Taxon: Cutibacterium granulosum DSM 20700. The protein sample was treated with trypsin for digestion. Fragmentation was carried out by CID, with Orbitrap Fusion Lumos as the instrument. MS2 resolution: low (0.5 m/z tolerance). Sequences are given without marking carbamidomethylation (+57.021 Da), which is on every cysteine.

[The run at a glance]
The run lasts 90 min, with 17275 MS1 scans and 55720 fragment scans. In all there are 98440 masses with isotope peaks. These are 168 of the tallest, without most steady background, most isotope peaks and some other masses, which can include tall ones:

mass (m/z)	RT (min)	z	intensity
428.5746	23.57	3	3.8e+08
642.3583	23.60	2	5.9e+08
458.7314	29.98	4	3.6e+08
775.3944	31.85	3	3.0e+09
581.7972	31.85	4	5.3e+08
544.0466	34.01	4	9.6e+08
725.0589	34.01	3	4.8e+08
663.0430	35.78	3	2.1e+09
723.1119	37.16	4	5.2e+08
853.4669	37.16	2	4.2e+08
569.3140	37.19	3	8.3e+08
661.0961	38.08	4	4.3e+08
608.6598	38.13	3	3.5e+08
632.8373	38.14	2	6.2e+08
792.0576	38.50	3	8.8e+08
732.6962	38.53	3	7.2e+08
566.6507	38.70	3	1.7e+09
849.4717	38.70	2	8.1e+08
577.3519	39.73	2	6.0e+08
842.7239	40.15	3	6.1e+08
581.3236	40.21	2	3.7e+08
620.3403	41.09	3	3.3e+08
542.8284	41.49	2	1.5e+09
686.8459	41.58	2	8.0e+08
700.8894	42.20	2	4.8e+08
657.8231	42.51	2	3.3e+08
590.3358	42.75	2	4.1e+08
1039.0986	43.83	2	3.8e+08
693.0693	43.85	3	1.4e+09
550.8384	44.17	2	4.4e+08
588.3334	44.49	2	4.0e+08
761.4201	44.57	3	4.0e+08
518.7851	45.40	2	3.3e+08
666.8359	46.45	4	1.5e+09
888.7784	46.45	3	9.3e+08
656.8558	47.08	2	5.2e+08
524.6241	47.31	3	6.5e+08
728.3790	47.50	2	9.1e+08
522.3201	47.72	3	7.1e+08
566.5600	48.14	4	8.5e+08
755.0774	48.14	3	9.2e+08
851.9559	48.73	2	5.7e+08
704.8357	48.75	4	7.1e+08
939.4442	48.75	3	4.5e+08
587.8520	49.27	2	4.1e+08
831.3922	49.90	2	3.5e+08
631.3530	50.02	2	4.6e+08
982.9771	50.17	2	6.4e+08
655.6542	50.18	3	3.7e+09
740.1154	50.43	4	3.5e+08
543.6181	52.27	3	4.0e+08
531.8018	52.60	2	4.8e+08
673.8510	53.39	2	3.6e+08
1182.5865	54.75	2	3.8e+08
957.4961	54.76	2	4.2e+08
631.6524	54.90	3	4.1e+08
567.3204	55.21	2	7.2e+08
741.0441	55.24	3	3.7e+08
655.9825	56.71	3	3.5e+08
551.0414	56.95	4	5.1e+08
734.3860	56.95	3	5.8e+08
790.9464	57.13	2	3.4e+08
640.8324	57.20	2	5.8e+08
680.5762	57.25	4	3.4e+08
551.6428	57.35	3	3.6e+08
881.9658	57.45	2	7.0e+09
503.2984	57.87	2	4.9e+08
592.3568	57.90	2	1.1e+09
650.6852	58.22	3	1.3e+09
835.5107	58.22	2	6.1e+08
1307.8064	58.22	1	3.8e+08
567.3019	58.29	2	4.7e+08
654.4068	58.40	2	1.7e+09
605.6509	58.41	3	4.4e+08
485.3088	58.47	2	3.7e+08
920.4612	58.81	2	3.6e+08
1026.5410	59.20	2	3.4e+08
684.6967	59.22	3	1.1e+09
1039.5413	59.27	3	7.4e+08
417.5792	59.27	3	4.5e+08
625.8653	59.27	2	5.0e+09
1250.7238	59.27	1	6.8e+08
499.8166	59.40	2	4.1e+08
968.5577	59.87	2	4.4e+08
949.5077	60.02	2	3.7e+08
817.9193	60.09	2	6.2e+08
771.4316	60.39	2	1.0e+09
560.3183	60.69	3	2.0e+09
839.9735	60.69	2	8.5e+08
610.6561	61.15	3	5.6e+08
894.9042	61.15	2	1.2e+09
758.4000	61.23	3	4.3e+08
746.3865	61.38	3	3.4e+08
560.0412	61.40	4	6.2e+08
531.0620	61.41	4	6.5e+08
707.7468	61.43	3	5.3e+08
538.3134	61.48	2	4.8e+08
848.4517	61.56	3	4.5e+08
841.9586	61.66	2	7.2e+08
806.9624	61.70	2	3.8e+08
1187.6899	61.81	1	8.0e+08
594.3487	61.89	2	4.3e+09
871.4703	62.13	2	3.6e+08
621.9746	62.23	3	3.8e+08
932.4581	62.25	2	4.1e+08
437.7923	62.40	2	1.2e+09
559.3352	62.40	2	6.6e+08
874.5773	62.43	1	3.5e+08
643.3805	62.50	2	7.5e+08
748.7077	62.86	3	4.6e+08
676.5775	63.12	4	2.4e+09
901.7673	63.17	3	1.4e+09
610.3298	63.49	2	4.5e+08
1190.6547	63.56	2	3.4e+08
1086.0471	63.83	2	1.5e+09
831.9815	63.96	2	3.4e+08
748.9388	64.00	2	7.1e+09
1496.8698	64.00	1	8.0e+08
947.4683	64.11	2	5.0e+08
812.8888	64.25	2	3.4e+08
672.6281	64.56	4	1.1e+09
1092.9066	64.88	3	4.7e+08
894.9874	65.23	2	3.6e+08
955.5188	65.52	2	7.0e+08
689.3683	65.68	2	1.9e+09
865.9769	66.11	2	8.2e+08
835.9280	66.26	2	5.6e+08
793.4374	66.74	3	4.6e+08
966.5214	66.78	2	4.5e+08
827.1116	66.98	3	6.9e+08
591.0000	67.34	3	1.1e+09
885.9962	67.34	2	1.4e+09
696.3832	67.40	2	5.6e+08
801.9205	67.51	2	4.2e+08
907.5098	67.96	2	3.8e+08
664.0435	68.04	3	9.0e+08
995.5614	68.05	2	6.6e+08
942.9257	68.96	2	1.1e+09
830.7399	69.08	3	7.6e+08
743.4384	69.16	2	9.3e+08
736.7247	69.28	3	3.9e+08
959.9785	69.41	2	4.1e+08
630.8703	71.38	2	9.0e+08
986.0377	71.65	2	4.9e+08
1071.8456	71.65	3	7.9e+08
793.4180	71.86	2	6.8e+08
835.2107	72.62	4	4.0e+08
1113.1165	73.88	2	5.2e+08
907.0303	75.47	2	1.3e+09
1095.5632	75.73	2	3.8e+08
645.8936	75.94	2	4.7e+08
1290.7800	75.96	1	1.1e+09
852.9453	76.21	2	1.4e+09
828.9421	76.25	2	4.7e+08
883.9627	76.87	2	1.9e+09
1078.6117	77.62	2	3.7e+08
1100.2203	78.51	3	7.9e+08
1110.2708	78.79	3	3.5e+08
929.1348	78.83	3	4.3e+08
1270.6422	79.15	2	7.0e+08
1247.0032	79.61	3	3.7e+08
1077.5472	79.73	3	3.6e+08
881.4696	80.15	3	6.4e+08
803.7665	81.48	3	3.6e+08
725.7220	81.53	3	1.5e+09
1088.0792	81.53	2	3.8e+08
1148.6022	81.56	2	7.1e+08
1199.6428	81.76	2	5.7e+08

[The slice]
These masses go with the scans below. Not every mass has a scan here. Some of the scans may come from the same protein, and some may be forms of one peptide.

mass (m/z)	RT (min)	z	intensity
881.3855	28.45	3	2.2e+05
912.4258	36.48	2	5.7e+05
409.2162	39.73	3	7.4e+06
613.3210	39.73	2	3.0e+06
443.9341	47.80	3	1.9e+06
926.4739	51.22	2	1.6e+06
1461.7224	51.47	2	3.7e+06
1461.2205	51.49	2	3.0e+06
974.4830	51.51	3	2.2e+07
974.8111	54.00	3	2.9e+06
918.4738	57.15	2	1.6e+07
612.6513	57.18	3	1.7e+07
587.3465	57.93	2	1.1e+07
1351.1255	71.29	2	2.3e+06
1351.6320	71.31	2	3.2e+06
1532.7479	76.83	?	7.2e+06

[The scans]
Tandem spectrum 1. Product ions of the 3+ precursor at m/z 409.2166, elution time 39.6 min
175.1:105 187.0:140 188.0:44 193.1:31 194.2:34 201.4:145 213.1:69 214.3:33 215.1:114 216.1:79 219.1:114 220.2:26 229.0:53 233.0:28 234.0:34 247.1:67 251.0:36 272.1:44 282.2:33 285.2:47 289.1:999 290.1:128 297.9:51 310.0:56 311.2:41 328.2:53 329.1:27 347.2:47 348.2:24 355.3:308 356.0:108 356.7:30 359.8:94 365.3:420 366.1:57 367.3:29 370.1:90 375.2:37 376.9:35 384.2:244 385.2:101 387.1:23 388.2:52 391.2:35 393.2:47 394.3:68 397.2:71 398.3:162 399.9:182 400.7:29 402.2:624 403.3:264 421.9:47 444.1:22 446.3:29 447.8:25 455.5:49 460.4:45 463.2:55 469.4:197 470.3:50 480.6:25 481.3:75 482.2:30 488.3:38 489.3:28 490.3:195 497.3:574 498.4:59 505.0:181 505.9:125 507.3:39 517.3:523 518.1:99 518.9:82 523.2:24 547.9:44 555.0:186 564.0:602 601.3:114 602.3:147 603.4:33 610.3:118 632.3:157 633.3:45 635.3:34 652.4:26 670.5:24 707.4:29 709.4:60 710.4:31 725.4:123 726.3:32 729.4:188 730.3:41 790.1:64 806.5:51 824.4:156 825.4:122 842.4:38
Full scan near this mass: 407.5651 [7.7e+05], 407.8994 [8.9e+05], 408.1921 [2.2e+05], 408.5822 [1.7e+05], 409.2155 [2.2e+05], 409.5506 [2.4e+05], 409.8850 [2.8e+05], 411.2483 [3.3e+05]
Best hit: VFHIPDDLNR
Est. probability: 0.99
Alternatives: none
Explained peaks: 175.1 [y1], 289.1 [y2], 402.2 [y3], 517.3 [y4], 632.3 [y5], 729.4 [y6], 365.3 [y6²⁺], 842.4 [y7], 490.3 [y8²⁺], 564.0 [y9²⁺], 247.1 [b2], 384.2 [b3], 497.3 [b4], 709.4 [b6], 355.3 [b6²⁺], 469.4 [b8²⁺], 219.1 [a2], 824.4 [b7 or y7-H2O], 498.4 [b4 13C], 518.1 [y4 13C], 633.3 [y5 13C], 710.4 [b6 13C], 730.3 [y6 13C]

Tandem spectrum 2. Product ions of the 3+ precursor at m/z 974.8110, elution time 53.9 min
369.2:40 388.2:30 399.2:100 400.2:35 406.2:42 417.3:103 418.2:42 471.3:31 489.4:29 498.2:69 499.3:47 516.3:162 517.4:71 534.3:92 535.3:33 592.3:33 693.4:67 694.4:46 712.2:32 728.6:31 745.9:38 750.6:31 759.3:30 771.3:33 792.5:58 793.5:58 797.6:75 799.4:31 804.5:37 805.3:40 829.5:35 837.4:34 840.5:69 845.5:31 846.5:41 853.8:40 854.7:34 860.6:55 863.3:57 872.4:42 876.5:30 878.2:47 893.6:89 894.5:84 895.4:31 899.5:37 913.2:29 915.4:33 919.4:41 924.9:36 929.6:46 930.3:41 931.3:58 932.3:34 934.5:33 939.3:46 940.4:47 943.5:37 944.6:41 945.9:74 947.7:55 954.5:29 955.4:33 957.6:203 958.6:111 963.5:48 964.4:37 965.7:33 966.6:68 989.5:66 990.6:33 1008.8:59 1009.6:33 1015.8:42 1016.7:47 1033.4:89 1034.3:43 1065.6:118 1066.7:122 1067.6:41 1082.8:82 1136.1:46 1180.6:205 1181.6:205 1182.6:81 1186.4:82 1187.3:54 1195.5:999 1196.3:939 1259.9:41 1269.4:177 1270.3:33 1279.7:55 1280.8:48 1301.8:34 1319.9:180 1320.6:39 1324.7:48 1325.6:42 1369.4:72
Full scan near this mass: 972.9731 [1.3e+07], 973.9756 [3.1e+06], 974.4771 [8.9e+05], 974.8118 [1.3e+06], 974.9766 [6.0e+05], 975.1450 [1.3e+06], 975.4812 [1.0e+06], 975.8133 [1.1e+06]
Best hit: VSVTFPGAVTQHSGSSTVDGN(deam)TVTWTSAK
Est. probability: 0.80
Alternatives: none
Explained peaks: 406.2 [y4], 592.3 [y5], 693.4 [y6], 792.5 [y7], 893.6 [y8], 1065.6 [y10], 1180.6 [y11], 1279.7 [y12], 1033.4 [y20²⁺], 1082.8 [y21²⁺], 1195.5 [y24²⁺], 534.3 [b5], 1186.4 [y24-H2O²⁺], 516.3 [b5-H2O], 517.4 [b5-H2O 13C], 535.3 [b5 13C], 1280.8 [y12 13C]

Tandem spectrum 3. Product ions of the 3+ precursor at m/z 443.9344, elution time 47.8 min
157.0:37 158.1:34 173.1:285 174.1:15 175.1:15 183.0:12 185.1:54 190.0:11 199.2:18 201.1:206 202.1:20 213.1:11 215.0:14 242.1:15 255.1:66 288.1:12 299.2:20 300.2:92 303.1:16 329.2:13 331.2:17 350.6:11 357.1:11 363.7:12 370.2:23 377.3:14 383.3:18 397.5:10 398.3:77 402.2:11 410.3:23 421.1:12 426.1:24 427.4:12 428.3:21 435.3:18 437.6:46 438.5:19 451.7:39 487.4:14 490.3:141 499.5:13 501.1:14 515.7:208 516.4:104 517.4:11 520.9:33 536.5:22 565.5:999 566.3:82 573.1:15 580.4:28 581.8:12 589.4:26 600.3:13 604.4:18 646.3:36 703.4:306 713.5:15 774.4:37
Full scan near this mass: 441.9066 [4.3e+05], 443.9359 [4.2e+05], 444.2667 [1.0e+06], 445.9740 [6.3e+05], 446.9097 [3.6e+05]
Best hit: SLVGALTAVASGKR
Est. probability: 0.99
Alternatives: none
Explained peaks: 451.7 [y9²⁺], 515.7 [y11²⁺], 565.5 [y12²⁺], 201.1 [b2], 300.2 [b3], 428.3 [b5], 157.0 [y1-H2O], 410.3 [b5-H2O], 173.1 [a2]

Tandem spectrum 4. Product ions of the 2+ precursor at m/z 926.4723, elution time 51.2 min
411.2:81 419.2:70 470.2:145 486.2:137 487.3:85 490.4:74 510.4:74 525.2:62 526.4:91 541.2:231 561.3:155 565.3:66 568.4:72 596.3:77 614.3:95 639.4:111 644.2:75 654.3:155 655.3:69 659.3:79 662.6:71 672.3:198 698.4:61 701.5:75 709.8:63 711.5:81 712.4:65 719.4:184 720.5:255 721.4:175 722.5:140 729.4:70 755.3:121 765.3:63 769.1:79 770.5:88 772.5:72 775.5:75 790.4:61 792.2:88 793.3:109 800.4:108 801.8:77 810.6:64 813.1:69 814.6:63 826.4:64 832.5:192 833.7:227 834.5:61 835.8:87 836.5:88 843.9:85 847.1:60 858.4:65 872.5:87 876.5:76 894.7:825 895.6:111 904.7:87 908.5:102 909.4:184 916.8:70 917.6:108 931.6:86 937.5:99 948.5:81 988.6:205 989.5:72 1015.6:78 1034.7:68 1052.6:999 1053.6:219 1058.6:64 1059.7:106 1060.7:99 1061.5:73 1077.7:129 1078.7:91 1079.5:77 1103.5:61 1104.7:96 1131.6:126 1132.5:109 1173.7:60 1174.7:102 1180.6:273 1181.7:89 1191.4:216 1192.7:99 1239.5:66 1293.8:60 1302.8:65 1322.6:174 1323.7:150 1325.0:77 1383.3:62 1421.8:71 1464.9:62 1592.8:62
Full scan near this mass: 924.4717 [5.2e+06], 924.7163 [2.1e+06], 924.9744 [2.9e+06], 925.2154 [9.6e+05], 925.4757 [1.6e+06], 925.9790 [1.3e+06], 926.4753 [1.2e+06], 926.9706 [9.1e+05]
Best hit: SVEGDALKPYM(ox)WAQLK
Est. probability: 0.90
Alternatives: SVEGDALKPYMW(ox)AQLK (0.05)
Explained peaks under the best match: 792.2 [y6], 1052.6 [y8], 1180.6 [y9], 1293.8 [y10], 769.1 [y13²⁺], 833.7 [y14²⁺], 672.3 [b7], 800.4 [b8], 1592.8 [b14], 775.5 [y6-NH3], 937.5 [y7-H2O], 470.2 [b5-H2O], 541.2 [b6-H2O], 654.3 [b7-H2O], 644.2 [a7], 772.5 [a8], 917.6 [prec-H2O²⁺], 655.3 [b7-H2O 13C], 1053.6 [y8 13C], 1181.7 [y9 13C]

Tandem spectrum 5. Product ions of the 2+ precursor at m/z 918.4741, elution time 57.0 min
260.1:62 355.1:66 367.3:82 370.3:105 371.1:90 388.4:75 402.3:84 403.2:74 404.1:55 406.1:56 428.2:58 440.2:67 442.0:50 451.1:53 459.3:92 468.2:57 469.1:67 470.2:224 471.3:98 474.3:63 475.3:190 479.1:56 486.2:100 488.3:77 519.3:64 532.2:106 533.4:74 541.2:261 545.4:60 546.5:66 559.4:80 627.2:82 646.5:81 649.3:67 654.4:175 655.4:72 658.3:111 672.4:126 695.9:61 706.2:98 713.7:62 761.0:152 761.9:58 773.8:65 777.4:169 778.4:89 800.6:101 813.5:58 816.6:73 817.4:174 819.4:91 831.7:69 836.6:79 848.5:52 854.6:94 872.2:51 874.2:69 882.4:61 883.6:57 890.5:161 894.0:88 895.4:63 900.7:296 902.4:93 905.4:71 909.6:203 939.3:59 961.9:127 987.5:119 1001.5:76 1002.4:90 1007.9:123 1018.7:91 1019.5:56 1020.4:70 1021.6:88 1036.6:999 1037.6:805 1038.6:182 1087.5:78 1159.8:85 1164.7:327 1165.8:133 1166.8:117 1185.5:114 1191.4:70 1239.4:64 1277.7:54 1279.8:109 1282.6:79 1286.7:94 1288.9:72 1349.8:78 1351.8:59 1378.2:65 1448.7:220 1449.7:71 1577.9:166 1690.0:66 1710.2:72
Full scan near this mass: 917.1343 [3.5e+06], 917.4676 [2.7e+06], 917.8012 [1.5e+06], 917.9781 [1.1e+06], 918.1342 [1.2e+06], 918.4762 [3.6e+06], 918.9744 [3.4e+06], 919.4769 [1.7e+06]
Against scan 4, this peptide measures about 16.00 Da lighter. Shared peaks include that scan's b7 and b8. Shifted by that mass, divided by the ion's charge: scan 4's y8 to 1036.6, y9 to 1164.7, y10 to 1277.7, y13²⁺ to 761.0.
Best hit: SVEGDALKPYMWAQLK
Est. probability: 0.99
Alternatives: none
Explained peaks: 260.1 [y2], 388.4 [y3], 459.3 [y4], 1036.6 [y8], 1164.7 [y9], 1277.7 [y10], 761.0 [y13²⁺], 488.3 [b5], 559.4 [b6], 672.4 [b7], 800.6 [b8], 1191.4 [b11], 1448.7 [b13], 1690.0 [b15], 370.3 [y3-H2O], 355.1 [b4-H2O], 470.2 [b5-H2O], 541.2 [b6-H2O], 654.4 [b7-H2O], 909.6 [prec-H2O²⁺], 471.3 [b5-H2O 13C], 655.4 [b7-H2O 13C], 1037.6 [y8 13C], 1165.8 [y9 13C], 1449.7 [b13 13C]

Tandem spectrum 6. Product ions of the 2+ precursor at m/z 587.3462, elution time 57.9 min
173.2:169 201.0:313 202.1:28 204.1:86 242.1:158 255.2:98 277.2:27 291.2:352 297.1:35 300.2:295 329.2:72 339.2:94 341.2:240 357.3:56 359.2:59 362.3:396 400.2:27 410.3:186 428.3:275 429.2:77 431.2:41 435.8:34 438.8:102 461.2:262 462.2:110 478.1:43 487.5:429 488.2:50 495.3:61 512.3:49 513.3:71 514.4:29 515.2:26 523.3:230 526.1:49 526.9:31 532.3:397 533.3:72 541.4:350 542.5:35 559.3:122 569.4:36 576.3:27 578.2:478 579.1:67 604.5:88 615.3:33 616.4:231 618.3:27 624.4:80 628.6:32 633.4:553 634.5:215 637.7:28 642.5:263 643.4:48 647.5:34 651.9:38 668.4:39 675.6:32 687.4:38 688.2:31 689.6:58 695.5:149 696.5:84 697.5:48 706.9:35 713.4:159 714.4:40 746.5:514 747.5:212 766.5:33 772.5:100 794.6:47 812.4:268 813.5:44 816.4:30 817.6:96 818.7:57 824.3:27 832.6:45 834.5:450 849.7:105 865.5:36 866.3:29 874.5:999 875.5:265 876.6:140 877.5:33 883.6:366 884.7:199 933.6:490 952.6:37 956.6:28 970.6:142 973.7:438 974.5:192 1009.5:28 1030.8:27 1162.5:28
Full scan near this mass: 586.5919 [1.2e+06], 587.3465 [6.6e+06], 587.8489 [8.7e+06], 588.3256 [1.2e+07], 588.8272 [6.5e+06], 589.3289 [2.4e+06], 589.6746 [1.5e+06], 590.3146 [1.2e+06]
Against scan 3, this peptide measures about 156.10 Da lighter. The peaks in common include scan 3's b2, b3 and b5. Shifted by that mass, divided by the ion's charge: scan 3's y12²⁺ to 487.5 (y11²⁺ here).
Best hit: SLVGALTAVASGK
Est. probability: 0.99
Alternatives: none
Explained peaks: 204.1 [y2], 291.2 [y3], 362.3 [y4], 461.2 [y5], 532.3 [y6], 633.4 [y7], 746.5 [y8], 817.6 [y9], 874.5 [y10], 973.7 [y11], 487.5 [y11²⁺], 201.0 [b2], 300.2 [b3], 357.3 [b4], 428.3 [b5], 541.4 [b6], 642.5 [b7], 713.4 [b8], 883.6 [b10], 970.6 [b11], 616.4 [y7-NH3], 956.6 [y11-NH3], 339.2 [b4-H2O], 410.3 [b5-H2O], 523.3 [b6-H2O], 624.4 [b7-H2O], 695.5 [b8-H2O], 794.6 [b9-H2O], 865.5 [b10-H2O], 952.6 [b11-H2O], 173.2 [a2], 329.2 [a4], 578.2 [prec-H2O²⁺], 429.2 [b5 13C], 462.2 [y5 13C], 533.3 [y6 13C], 542.5 [b6 13C], 634.5 [y7 13C], 643.4 [b7 13C], 696.5 [b8-H2O 13C], 714.4 [b8 13C], 747.5 [y8 13C], 818.7 [y9 13C], 875.5 [y10 13C], 884.7 [b10 13C], 974.5 [y11 13C]

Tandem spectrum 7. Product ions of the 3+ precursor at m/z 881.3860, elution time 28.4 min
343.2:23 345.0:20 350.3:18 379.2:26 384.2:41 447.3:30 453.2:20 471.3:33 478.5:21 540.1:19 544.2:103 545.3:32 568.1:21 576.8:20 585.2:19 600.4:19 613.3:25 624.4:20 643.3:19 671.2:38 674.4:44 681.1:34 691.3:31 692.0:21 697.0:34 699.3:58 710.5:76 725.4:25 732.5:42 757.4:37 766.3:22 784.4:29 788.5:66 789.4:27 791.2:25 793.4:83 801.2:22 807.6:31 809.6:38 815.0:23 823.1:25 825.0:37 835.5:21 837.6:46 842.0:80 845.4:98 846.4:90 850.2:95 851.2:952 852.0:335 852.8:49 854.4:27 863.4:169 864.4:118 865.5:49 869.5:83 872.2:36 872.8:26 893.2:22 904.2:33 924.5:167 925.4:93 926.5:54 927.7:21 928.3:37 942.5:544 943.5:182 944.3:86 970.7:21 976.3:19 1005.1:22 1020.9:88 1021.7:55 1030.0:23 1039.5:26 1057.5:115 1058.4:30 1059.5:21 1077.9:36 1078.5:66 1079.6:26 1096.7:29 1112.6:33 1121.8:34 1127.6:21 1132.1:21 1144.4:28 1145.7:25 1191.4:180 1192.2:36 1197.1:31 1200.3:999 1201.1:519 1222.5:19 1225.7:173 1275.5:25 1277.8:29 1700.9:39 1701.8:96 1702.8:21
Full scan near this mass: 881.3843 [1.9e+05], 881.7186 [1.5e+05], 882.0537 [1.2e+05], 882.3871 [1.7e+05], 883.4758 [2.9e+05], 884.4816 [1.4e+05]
Best hit: RGAGSDFPHPSSGSGTSDPGPSDSGTPGA
Est. probability: 0.99
Alternatives: none
Explained peaks: 845.4 [y10], 942.5 [y11], 1057.5 [y12], 1144.4 [y13], 544.2 [b6], 793.4 [b17²⁺], 1700.9 [b18], 851.2 [b18²⁺], 1200.3 [b26²⁺], 384.2 [y5-H2O], 471.3 [y6-H2O], 924.5 [y11-H2O], 1039.5 [y12-H2O], 842.0 [b18-H2O²⁺], 1225.7 [a13], 1191.4 [b26-H2O²⁺ or b26-NH3²⁺], 545.3 [b6 13C], 943.5 [y11 13C], 1058.4 [y12 13C]

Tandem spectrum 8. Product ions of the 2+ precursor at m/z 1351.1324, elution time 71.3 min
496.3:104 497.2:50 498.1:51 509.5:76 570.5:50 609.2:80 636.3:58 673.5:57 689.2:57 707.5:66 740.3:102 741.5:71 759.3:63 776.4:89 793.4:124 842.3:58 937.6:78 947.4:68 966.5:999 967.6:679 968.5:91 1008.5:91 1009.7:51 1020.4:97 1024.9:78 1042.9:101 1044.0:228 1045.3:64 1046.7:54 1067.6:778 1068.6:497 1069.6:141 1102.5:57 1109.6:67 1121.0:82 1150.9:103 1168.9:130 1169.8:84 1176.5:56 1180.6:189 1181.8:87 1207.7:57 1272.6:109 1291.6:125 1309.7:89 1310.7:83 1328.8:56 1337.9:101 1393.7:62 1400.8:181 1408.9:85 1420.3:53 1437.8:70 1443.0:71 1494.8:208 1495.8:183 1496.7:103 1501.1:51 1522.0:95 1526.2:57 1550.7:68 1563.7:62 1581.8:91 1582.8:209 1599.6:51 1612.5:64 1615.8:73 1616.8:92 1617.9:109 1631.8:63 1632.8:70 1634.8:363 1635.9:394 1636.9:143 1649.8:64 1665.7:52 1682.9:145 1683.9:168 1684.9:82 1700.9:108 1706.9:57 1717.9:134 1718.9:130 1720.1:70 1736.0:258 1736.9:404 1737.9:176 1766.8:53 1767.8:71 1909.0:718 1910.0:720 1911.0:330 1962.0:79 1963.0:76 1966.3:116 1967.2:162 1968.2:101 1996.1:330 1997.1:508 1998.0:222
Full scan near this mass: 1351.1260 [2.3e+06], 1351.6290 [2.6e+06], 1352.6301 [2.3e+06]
Best hit: MGQEIFSPETSGQEITPEMLSDFK
Est. probability: 0.90
Alternatives: none
Explained peaks: 496.3 [y4], 966.5 [y8], 1067.6 [y9], 1180.6 [y10], 1309.7 [y11], 1437.8 [y12], 1494.8 [y13], 1581.8 [y14], 1682.9 [y15], 1909.0 [y17], 1996.1 [y18], 793.4 [b7], 1207.7 [b11], 1634.8 [b15], 1736.0 [b16], 1962.0 [b18], 776.4 [b7-NH3], 1102.5 [b10-H2O], 1616.8 [b15-H2O], 1617.9 [b15-NH3], 1717.9 [b16-H2O], 967.6 [y8 13C], 1068.6 [y9 13C], 1310.7 [y11 13C], 1495.8 [y13 13C], 1635.9 [b15 13C], 1683.9 [y15 13C], 1910.0 [y17 13C], 1963.0 [b18 13C]

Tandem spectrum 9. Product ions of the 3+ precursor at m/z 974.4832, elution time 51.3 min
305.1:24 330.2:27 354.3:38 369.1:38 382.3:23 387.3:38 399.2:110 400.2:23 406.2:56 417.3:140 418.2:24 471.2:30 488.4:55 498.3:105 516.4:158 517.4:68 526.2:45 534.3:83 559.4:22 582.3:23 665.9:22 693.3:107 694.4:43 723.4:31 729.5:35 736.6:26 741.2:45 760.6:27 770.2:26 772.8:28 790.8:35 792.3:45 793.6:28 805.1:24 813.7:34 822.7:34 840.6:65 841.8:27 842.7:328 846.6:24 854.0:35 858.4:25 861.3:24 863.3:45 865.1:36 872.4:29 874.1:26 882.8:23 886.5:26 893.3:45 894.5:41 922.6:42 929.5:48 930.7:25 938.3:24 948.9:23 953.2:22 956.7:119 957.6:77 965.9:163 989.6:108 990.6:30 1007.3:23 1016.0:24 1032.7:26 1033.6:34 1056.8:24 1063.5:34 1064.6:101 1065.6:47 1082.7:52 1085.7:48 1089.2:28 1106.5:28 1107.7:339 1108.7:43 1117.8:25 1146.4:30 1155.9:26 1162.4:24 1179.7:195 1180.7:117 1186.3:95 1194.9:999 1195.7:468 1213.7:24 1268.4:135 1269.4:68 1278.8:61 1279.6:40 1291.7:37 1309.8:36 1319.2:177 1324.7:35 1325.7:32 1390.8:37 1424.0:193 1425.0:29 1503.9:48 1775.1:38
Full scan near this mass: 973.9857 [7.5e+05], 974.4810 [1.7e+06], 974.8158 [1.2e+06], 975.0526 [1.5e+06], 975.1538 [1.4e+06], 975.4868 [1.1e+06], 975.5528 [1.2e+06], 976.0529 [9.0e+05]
Best hit: VSVTFPGAVTQHSGSSTVDGNTVTWTSAK
Est. probability: 0.99
Alternatives: none
Explained peaks: 305.1 [y3], 406.2 [y4], 693.3 [y6], 1064.6 [y10], 1179.7 [y11], 1278.8 [y12], 1032.7 [y20²⁺], 1117.8 [y22²⁺], 1194.9 [y24²⁺], 1268.4 [y25²⁺], 387.3 [b4], 534.3 [b5], 858.4 [b9], 822.7 [b17²⁺], 929.5 [b19²⁺], 989.6 [y9-H2O], 516.4 [b5-H2O], 517.4 [b5-H2O 13C], 694.4 [y6 13C], 1180.7 [y11 13C], 1279.6 [y12 13C]

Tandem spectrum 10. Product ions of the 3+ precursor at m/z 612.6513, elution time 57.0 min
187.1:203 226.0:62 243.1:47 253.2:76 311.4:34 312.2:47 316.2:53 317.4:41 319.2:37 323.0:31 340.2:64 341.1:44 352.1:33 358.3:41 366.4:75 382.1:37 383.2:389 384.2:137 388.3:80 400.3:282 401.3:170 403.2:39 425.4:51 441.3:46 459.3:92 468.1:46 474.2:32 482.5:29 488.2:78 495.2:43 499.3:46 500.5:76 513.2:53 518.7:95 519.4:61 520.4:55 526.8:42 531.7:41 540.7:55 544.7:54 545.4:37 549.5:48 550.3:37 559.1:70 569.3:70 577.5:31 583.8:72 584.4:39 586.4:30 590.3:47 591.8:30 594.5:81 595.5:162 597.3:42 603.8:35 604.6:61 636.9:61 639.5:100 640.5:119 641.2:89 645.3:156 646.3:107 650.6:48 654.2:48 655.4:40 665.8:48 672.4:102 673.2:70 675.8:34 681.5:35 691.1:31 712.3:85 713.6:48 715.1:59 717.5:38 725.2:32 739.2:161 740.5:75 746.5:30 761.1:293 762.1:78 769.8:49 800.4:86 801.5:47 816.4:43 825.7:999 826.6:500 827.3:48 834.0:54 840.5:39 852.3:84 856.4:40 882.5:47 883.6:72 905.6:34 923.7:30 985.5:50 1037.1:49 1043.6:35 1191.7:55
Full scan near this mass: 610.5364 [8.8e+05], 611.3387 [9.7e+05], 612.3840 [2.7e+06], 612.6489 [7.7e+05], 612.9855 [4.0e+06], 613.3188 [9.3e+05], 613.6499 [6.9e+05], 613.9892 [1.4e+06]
The same neutral mass as scan 5, at another charge and at about the same time. The peaks in common include that scan's b5, b7, b8, b11, y3, y4 and y13²⁺.
Best hit: SVEGDALKPYMWAQLK
Est. probability: 0.99
Alternatives: none
Explained peaks: 388.3 [y3], 459.3 [y4], 645.3 [y5], 518.7 [y8²⁺], 639.5 [y10²⁺], 761.1 [y13²⁺], 825.7 [y14²⁺], 187.1 [b2], 316.2 [b3], 488.2 [b5], 672.4 [b7], 800.4 [b8], 1191.7 [b11], 243.1 [y2-NH3], 801.5 [b8 13C]

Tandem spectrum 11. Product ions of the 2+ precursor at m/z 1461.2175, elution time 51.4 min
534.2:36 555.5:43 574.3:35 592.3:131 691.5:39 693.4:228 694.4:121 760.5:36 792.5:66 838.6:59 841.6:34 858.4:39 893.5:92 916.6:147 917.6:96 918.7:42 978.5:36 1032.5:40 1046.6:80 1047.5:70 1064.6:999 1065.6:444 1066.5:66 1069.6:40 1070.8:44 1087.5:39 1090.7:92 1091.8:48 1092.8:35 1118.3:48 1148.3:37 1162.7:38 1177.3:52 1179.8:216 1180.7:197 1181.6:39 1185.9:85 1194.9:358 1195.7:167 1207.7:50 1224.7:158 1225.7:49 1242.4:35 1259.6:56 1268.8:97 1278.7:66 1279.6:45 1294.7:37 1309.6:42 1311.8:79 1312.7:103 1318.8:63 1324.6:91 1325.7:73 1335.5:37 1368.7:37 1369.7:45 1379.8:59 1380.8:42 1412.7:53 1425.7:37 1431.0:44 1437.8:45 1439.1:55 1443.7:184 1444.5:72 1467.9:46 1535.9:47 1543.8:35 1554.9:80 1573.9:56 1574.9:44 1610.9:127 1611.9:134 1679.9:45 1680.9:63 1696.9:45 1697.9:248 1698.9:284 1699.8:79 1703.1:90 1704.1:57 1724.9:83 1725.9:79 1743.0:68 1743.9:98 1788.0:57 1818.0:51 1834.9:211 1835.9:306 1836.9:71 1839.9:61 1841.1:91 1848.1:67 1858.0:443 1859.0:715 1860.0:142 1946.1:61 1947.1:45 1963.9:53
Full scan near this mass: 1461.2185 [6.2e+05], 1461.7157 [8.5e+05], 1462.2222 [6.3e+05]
Same neutral mass as scan 9, in a different charge state and at about the same time. The peaks in common include scan 9's b5, y6, y10, y11, y12, y20²⁺ and y24²⁺.
Best hit: VSVTFPGAVTQHSGSSTVDGNTVTWTSAK
Est. probability: 0.99
Alternatives: none
Explained peaks: 592.3 [y5], 693.4 [y6], 792.5 [y7], 893.5 [y8], 1064.6 [y10], 1179.8 [y11], 1278.7 [y12], 1379.8 [y13], 1610.9 [y16], 1697.9 [y17], 1834.9 [y18], 1032.5 [y20²⁺], 1194.9 [y24²⁺], 1318.8 [y26²⁺], 534.2 [b5], 1087.5 [b11], 1224.7 [b12], 1311.8 [b13], 1368.7 [b14], 1743.0 [b18], 1858.0 [b19], 1046.6 [y10-H2O], 1162.7 [y11-NH3], 1679.9 [y17-H2O], 1680.9 [y17-NH3], 1818.0 [y18-NH3], 1069.6 [b11-H2O], 1207.7 [b12-NH3], 1294.7 [b13-NH3], 1437.8 [b15-H2O], 1724.9 [b18-H2O], 1839.9 [b19-H2O], 694.4 [y6 13C], 1065.6 [y10 13C], 1180.7 [y11 13C], 1225.7 [b12 13C], 1279.6 [y12 13C], 1380.8 [y13 13C], 1611.9 [y16 13C], 1698.9 [y17 13C]

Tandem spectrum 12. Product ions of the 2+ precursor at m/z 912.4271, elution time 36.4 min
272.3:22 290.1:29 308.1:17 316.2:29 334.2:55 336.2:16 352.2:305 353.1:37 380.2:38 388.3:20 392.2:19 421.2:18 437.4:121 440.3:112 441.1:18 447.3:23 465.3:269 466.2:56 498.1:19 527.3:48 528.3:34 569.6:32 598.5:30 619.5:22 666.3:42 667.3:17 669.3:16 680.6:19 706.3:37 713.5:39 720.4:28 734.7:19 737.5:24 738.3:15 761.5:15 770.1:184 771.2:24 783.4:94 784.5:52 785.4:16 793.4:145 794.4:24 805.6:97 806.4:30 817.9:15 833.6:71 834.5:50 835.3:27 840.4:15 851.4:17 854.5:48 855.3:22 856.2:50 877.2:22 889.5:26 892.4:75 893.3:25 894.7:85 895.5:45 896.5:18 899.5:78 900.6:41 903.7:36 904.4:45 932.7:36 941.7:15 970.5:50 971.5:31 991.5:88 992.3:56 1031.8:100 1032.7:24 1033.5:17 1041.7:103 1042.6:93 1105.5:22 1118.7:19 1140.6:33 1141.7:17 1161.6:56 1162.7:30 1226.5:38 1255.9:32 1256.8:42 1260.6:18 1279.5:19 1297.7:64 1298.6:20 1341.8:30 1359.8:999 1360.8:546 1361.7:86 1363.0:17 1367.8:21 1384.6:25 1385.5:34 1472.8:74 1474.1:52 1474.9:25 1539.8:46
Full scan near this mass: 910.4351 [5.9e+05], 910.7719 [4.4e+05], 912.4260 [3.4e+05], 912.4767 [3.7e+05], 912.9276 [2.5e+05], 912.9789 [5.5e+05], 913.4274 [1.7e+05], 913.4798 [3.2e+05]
Best hit: GVEPDADVAADADASPAPR
Est. probability: 0.99
Alternatives: none
Explained peaks: 272.3 [y2], 440.3 [y4], 527.3 [y5], 598.5 [y6], 713.5 [y7], 899.5 [y9], 970.5 [y10], 1041.7 [y11], 1140.6 [y12], 770.1 [y16²⁺], 783.4 [b8], 854.5 [b9], 1226.5 [b13], 1297.7 [b14], 1384.6 [b15], 666.3 [b7-H2O], 667.3 [b7-H2O 13C], 855.3 [b9 13C], 900.6 [y9 13C], 971.5 [y10 13C], 1141.7 [y12 13C], 1298.6 [b14 13C]

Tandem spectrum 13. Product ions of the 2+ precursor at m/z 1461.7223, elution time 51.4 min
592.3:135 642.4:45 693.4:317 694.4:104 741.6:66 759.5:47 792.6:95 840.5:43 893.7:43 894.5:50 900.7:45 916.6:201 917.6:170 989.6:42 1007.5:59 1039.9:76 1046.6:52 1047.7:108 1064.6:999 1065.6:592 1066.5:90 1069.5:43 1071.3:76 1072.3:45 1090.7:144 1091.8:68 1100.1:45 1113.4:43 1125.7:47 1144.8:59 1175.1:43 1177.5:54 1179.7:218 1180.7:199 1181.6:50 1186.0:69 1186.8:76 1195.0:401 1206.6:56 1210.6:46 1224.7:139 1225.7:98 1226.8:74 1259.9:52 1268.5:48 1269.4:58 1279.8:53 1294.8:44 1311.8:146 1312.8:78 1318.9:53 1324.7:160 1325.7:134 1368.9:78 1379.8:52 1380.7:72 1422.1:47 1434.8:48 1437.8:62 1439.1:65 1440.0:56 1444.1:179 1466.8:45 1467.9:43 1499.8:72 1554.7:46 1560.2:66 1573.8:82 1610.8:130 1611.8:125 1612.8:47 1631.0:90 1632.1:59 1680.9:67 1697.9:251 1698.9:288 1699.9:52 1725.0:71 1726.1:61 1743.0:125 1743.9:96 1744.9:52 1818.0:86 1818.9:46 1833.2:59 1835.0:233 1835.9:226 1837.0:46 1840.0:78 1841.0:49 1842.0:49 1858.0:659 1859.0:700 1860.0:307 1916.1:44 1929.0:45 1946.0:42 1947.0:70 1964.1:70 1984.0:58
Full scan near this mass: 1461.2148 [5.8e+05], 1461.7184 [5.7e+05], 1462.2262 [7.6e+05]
Best hit: VSVTFPGAVTQHSGSSTVDGNTVTWTSAK isolated at M+1
Est. probability: 0.75
Alternatives: VSVTFPGAVTQHSGSSTVDGN(deam)TVTWTSAK (0.25)
Explained peaks under the best match: 592.3 [y5], 693.4 [y6], 792.6 [y7], 893.7 [y8], 1007.5 [y9], 1064.6 [y10], 1179.7 [y11], 1379.8 [y13], 1466.8 [y14], 1610.8 [y16], 1697.9 [y17], 1835.0 [y18], 1195.0 [y24²⁺], 759.5 [b8], 1224.7 [b12], 1311.8 [b13], 1743.0 [b18], 1858.0 [b19], 989.6 [y9-H2O], 1046.6 [y10-H2O], 1680.9 [y17-NH3], 1818.0 [y18-NH3], 1946.0 [y19-NH3], 741.6 [b8-H2O], 1069.5 [b11-H2O], 1206.6 [b12-H2O], 1294.8 [b13-NH3], 1437.8 [b15-H2O], 1725.0 [b18-H2O], 1840.0 [b19-H2O], 694.4 [y6 13C], 1065.6 [y10 13C], 1180.7 [y11 13C], 1225.7 [b12 13C], 1312.8 [b13 13C], 1467.9 [y14 13C], 1611.8 [y16 13C], 1698.9 [y17 13C], 1726.1 [b18-H2O 13C], 1743.9 [b18 13C], 1818.9 [y18-NH3 13C], 1835.9 [y18 13C], 1859.0 [b19 13C]

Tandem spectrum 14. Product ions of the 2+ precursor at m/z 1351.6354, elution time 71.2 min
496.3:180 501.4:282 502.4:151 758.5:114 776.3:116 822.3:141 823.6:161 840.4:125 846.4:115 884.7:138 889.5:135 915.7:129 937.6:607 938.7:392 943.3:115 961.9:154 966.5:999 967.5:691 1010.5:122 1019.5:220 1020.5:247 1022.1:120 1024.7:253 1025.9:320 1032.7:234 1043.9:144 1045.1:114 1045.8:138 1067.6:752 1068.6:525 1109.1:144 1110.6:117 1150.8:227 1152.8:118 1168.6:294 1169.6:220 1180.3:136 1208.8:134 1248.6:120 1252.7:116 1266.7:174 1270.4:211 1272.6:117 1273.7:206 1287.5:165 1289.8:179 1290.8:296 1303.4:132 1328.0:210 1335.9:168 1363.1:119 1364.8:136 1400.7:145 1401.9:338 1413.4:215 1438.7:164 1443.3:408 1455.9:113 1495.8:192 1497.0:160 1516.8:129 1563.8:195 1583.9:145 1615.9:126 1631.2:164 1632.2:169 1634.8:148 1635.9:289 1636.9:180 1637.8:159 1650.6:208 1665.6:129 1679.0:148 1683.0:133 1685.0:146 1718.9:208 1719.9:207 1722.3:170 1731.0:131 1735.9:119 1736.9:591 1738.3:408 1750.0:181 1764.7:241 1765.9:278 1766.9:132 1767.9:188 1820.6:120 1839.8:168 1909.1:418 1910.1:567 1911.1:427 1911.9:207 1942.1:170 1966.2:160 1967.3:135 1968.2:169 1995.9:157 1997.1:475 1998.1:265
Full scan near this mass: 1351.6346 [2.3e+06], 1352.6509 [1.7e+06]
Best hit: MGQEIFSPETSGQ(deam)EITPEMLSDFK
Est. probability: 0.30
Alternatives: MGQEIFSPETSGQEITPEMLSDFK isolated at M+1 (0.25); MGQ(deam)EIFSPETSGQEITPEMLSDFK (0.05)
Explained peaks under the best match: 496.3 [y4], 966.5 [y8], 1067.6 [y9], 1438.7 [y12], 1495.8 [y13], 1910.1 [y17], 1997.1 [y18], 1019.5 [b9], 1635.9 [b15], 1736.9 [b16], 1718.9 [b16-H2O], 967.5 [y8 13C], 1068.6 [y9 13C], 1497.0 [y13 13C], 1636.9 [b15 13C], 1911.1 [y17 13C], 1998.1 [y18 13C]

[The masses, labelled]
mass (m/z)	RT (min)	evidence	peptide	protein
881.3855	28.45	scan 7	RGAGSDFPHPSSGSGTSDPGPSDSGTPGA	LppM domain-containing protein (U1GHH5)
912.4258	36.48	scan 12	GVEPDADVAADADASPAPR	LppM domain-containing protein (U1GHH5)
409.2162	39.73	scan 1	VFHIPDDLNR	Ferric nitrobindin-like protein (U1GIN8)
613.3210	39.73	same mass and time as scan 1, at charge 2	VFHIPDDLNR	Ferric nitrobindin-like protein (U1GIN8)
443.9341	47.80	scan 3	SLVGALTAVASGKR	truA
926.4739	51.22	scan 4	SVEGDALKPYM(ox)WAQLK (site uncertain)	Ferric nitrobindin-like protein (U1GIN8)
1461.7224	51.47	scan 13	VSVTFPGAVTQHSGSSTVDGNTVTWTSAK isolated at M+1 (uncertain)	LppM domain-containing protein (U1GHH5)
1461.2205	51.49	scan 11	VSVTFPGAVTQHSGSSTVDGNTVTWTSAK	LppM domain-containing protein (U1GHH5)
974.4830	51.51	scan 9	VSVTFPGAVTQHSGSSTVDGNTVTWTSAK	LppM domain-containing protein (U1GHH5)
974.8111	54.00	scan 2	VSVTFPGAVTQHSGSSTVDGN(deam)TVTWTSAK (uncertain)	LppM domain-containing protein (U1GHH5), if the peptide is right
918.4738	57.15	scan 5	SVEGDALKPYMWAQLK	Ferric nitrobindin-like protein (U1GIN8)
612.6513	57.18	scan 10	SVEGDALKPYMWAQLK	Ferric nitrobindin-like protein (U1GIN8)
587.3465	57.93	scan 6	SLVGALTAVASGK	truA
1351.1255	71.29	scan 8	MGQEIFSPETSGQEITPEMLSDFK	LppM domain-containing protein (U1GHH5)
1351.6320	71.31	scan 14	MGQEIFSPETSGQ(deam)EITPEMLSDFK (only a guess)	LppM domain-containing protein (U1GHH5), if the peptide is right
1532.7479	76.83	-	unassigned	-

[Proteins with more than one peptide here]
- Scans 1, 4, 5 and 10: 2 peptides of Ferric nitrobindin-like protein (H641_05520, U1GIN8). These scans cover residues 2-11 and 149-164 of its 166 residues.
- Scans 3 and 6: 2 peptides of tRNA pseudouridine synthase A (truA, U1ETH1). These scans cover residues 270-283 of its 378 residues.
- Scans 7, 8, 9, 11, 12 and 13: 4 peptides of LppM domain-containing protein (H641_06148, U1GHH5). These scans cover residues 124-176 and 336-383 of its 383 residues. Scans 2 and 14 may belong here too.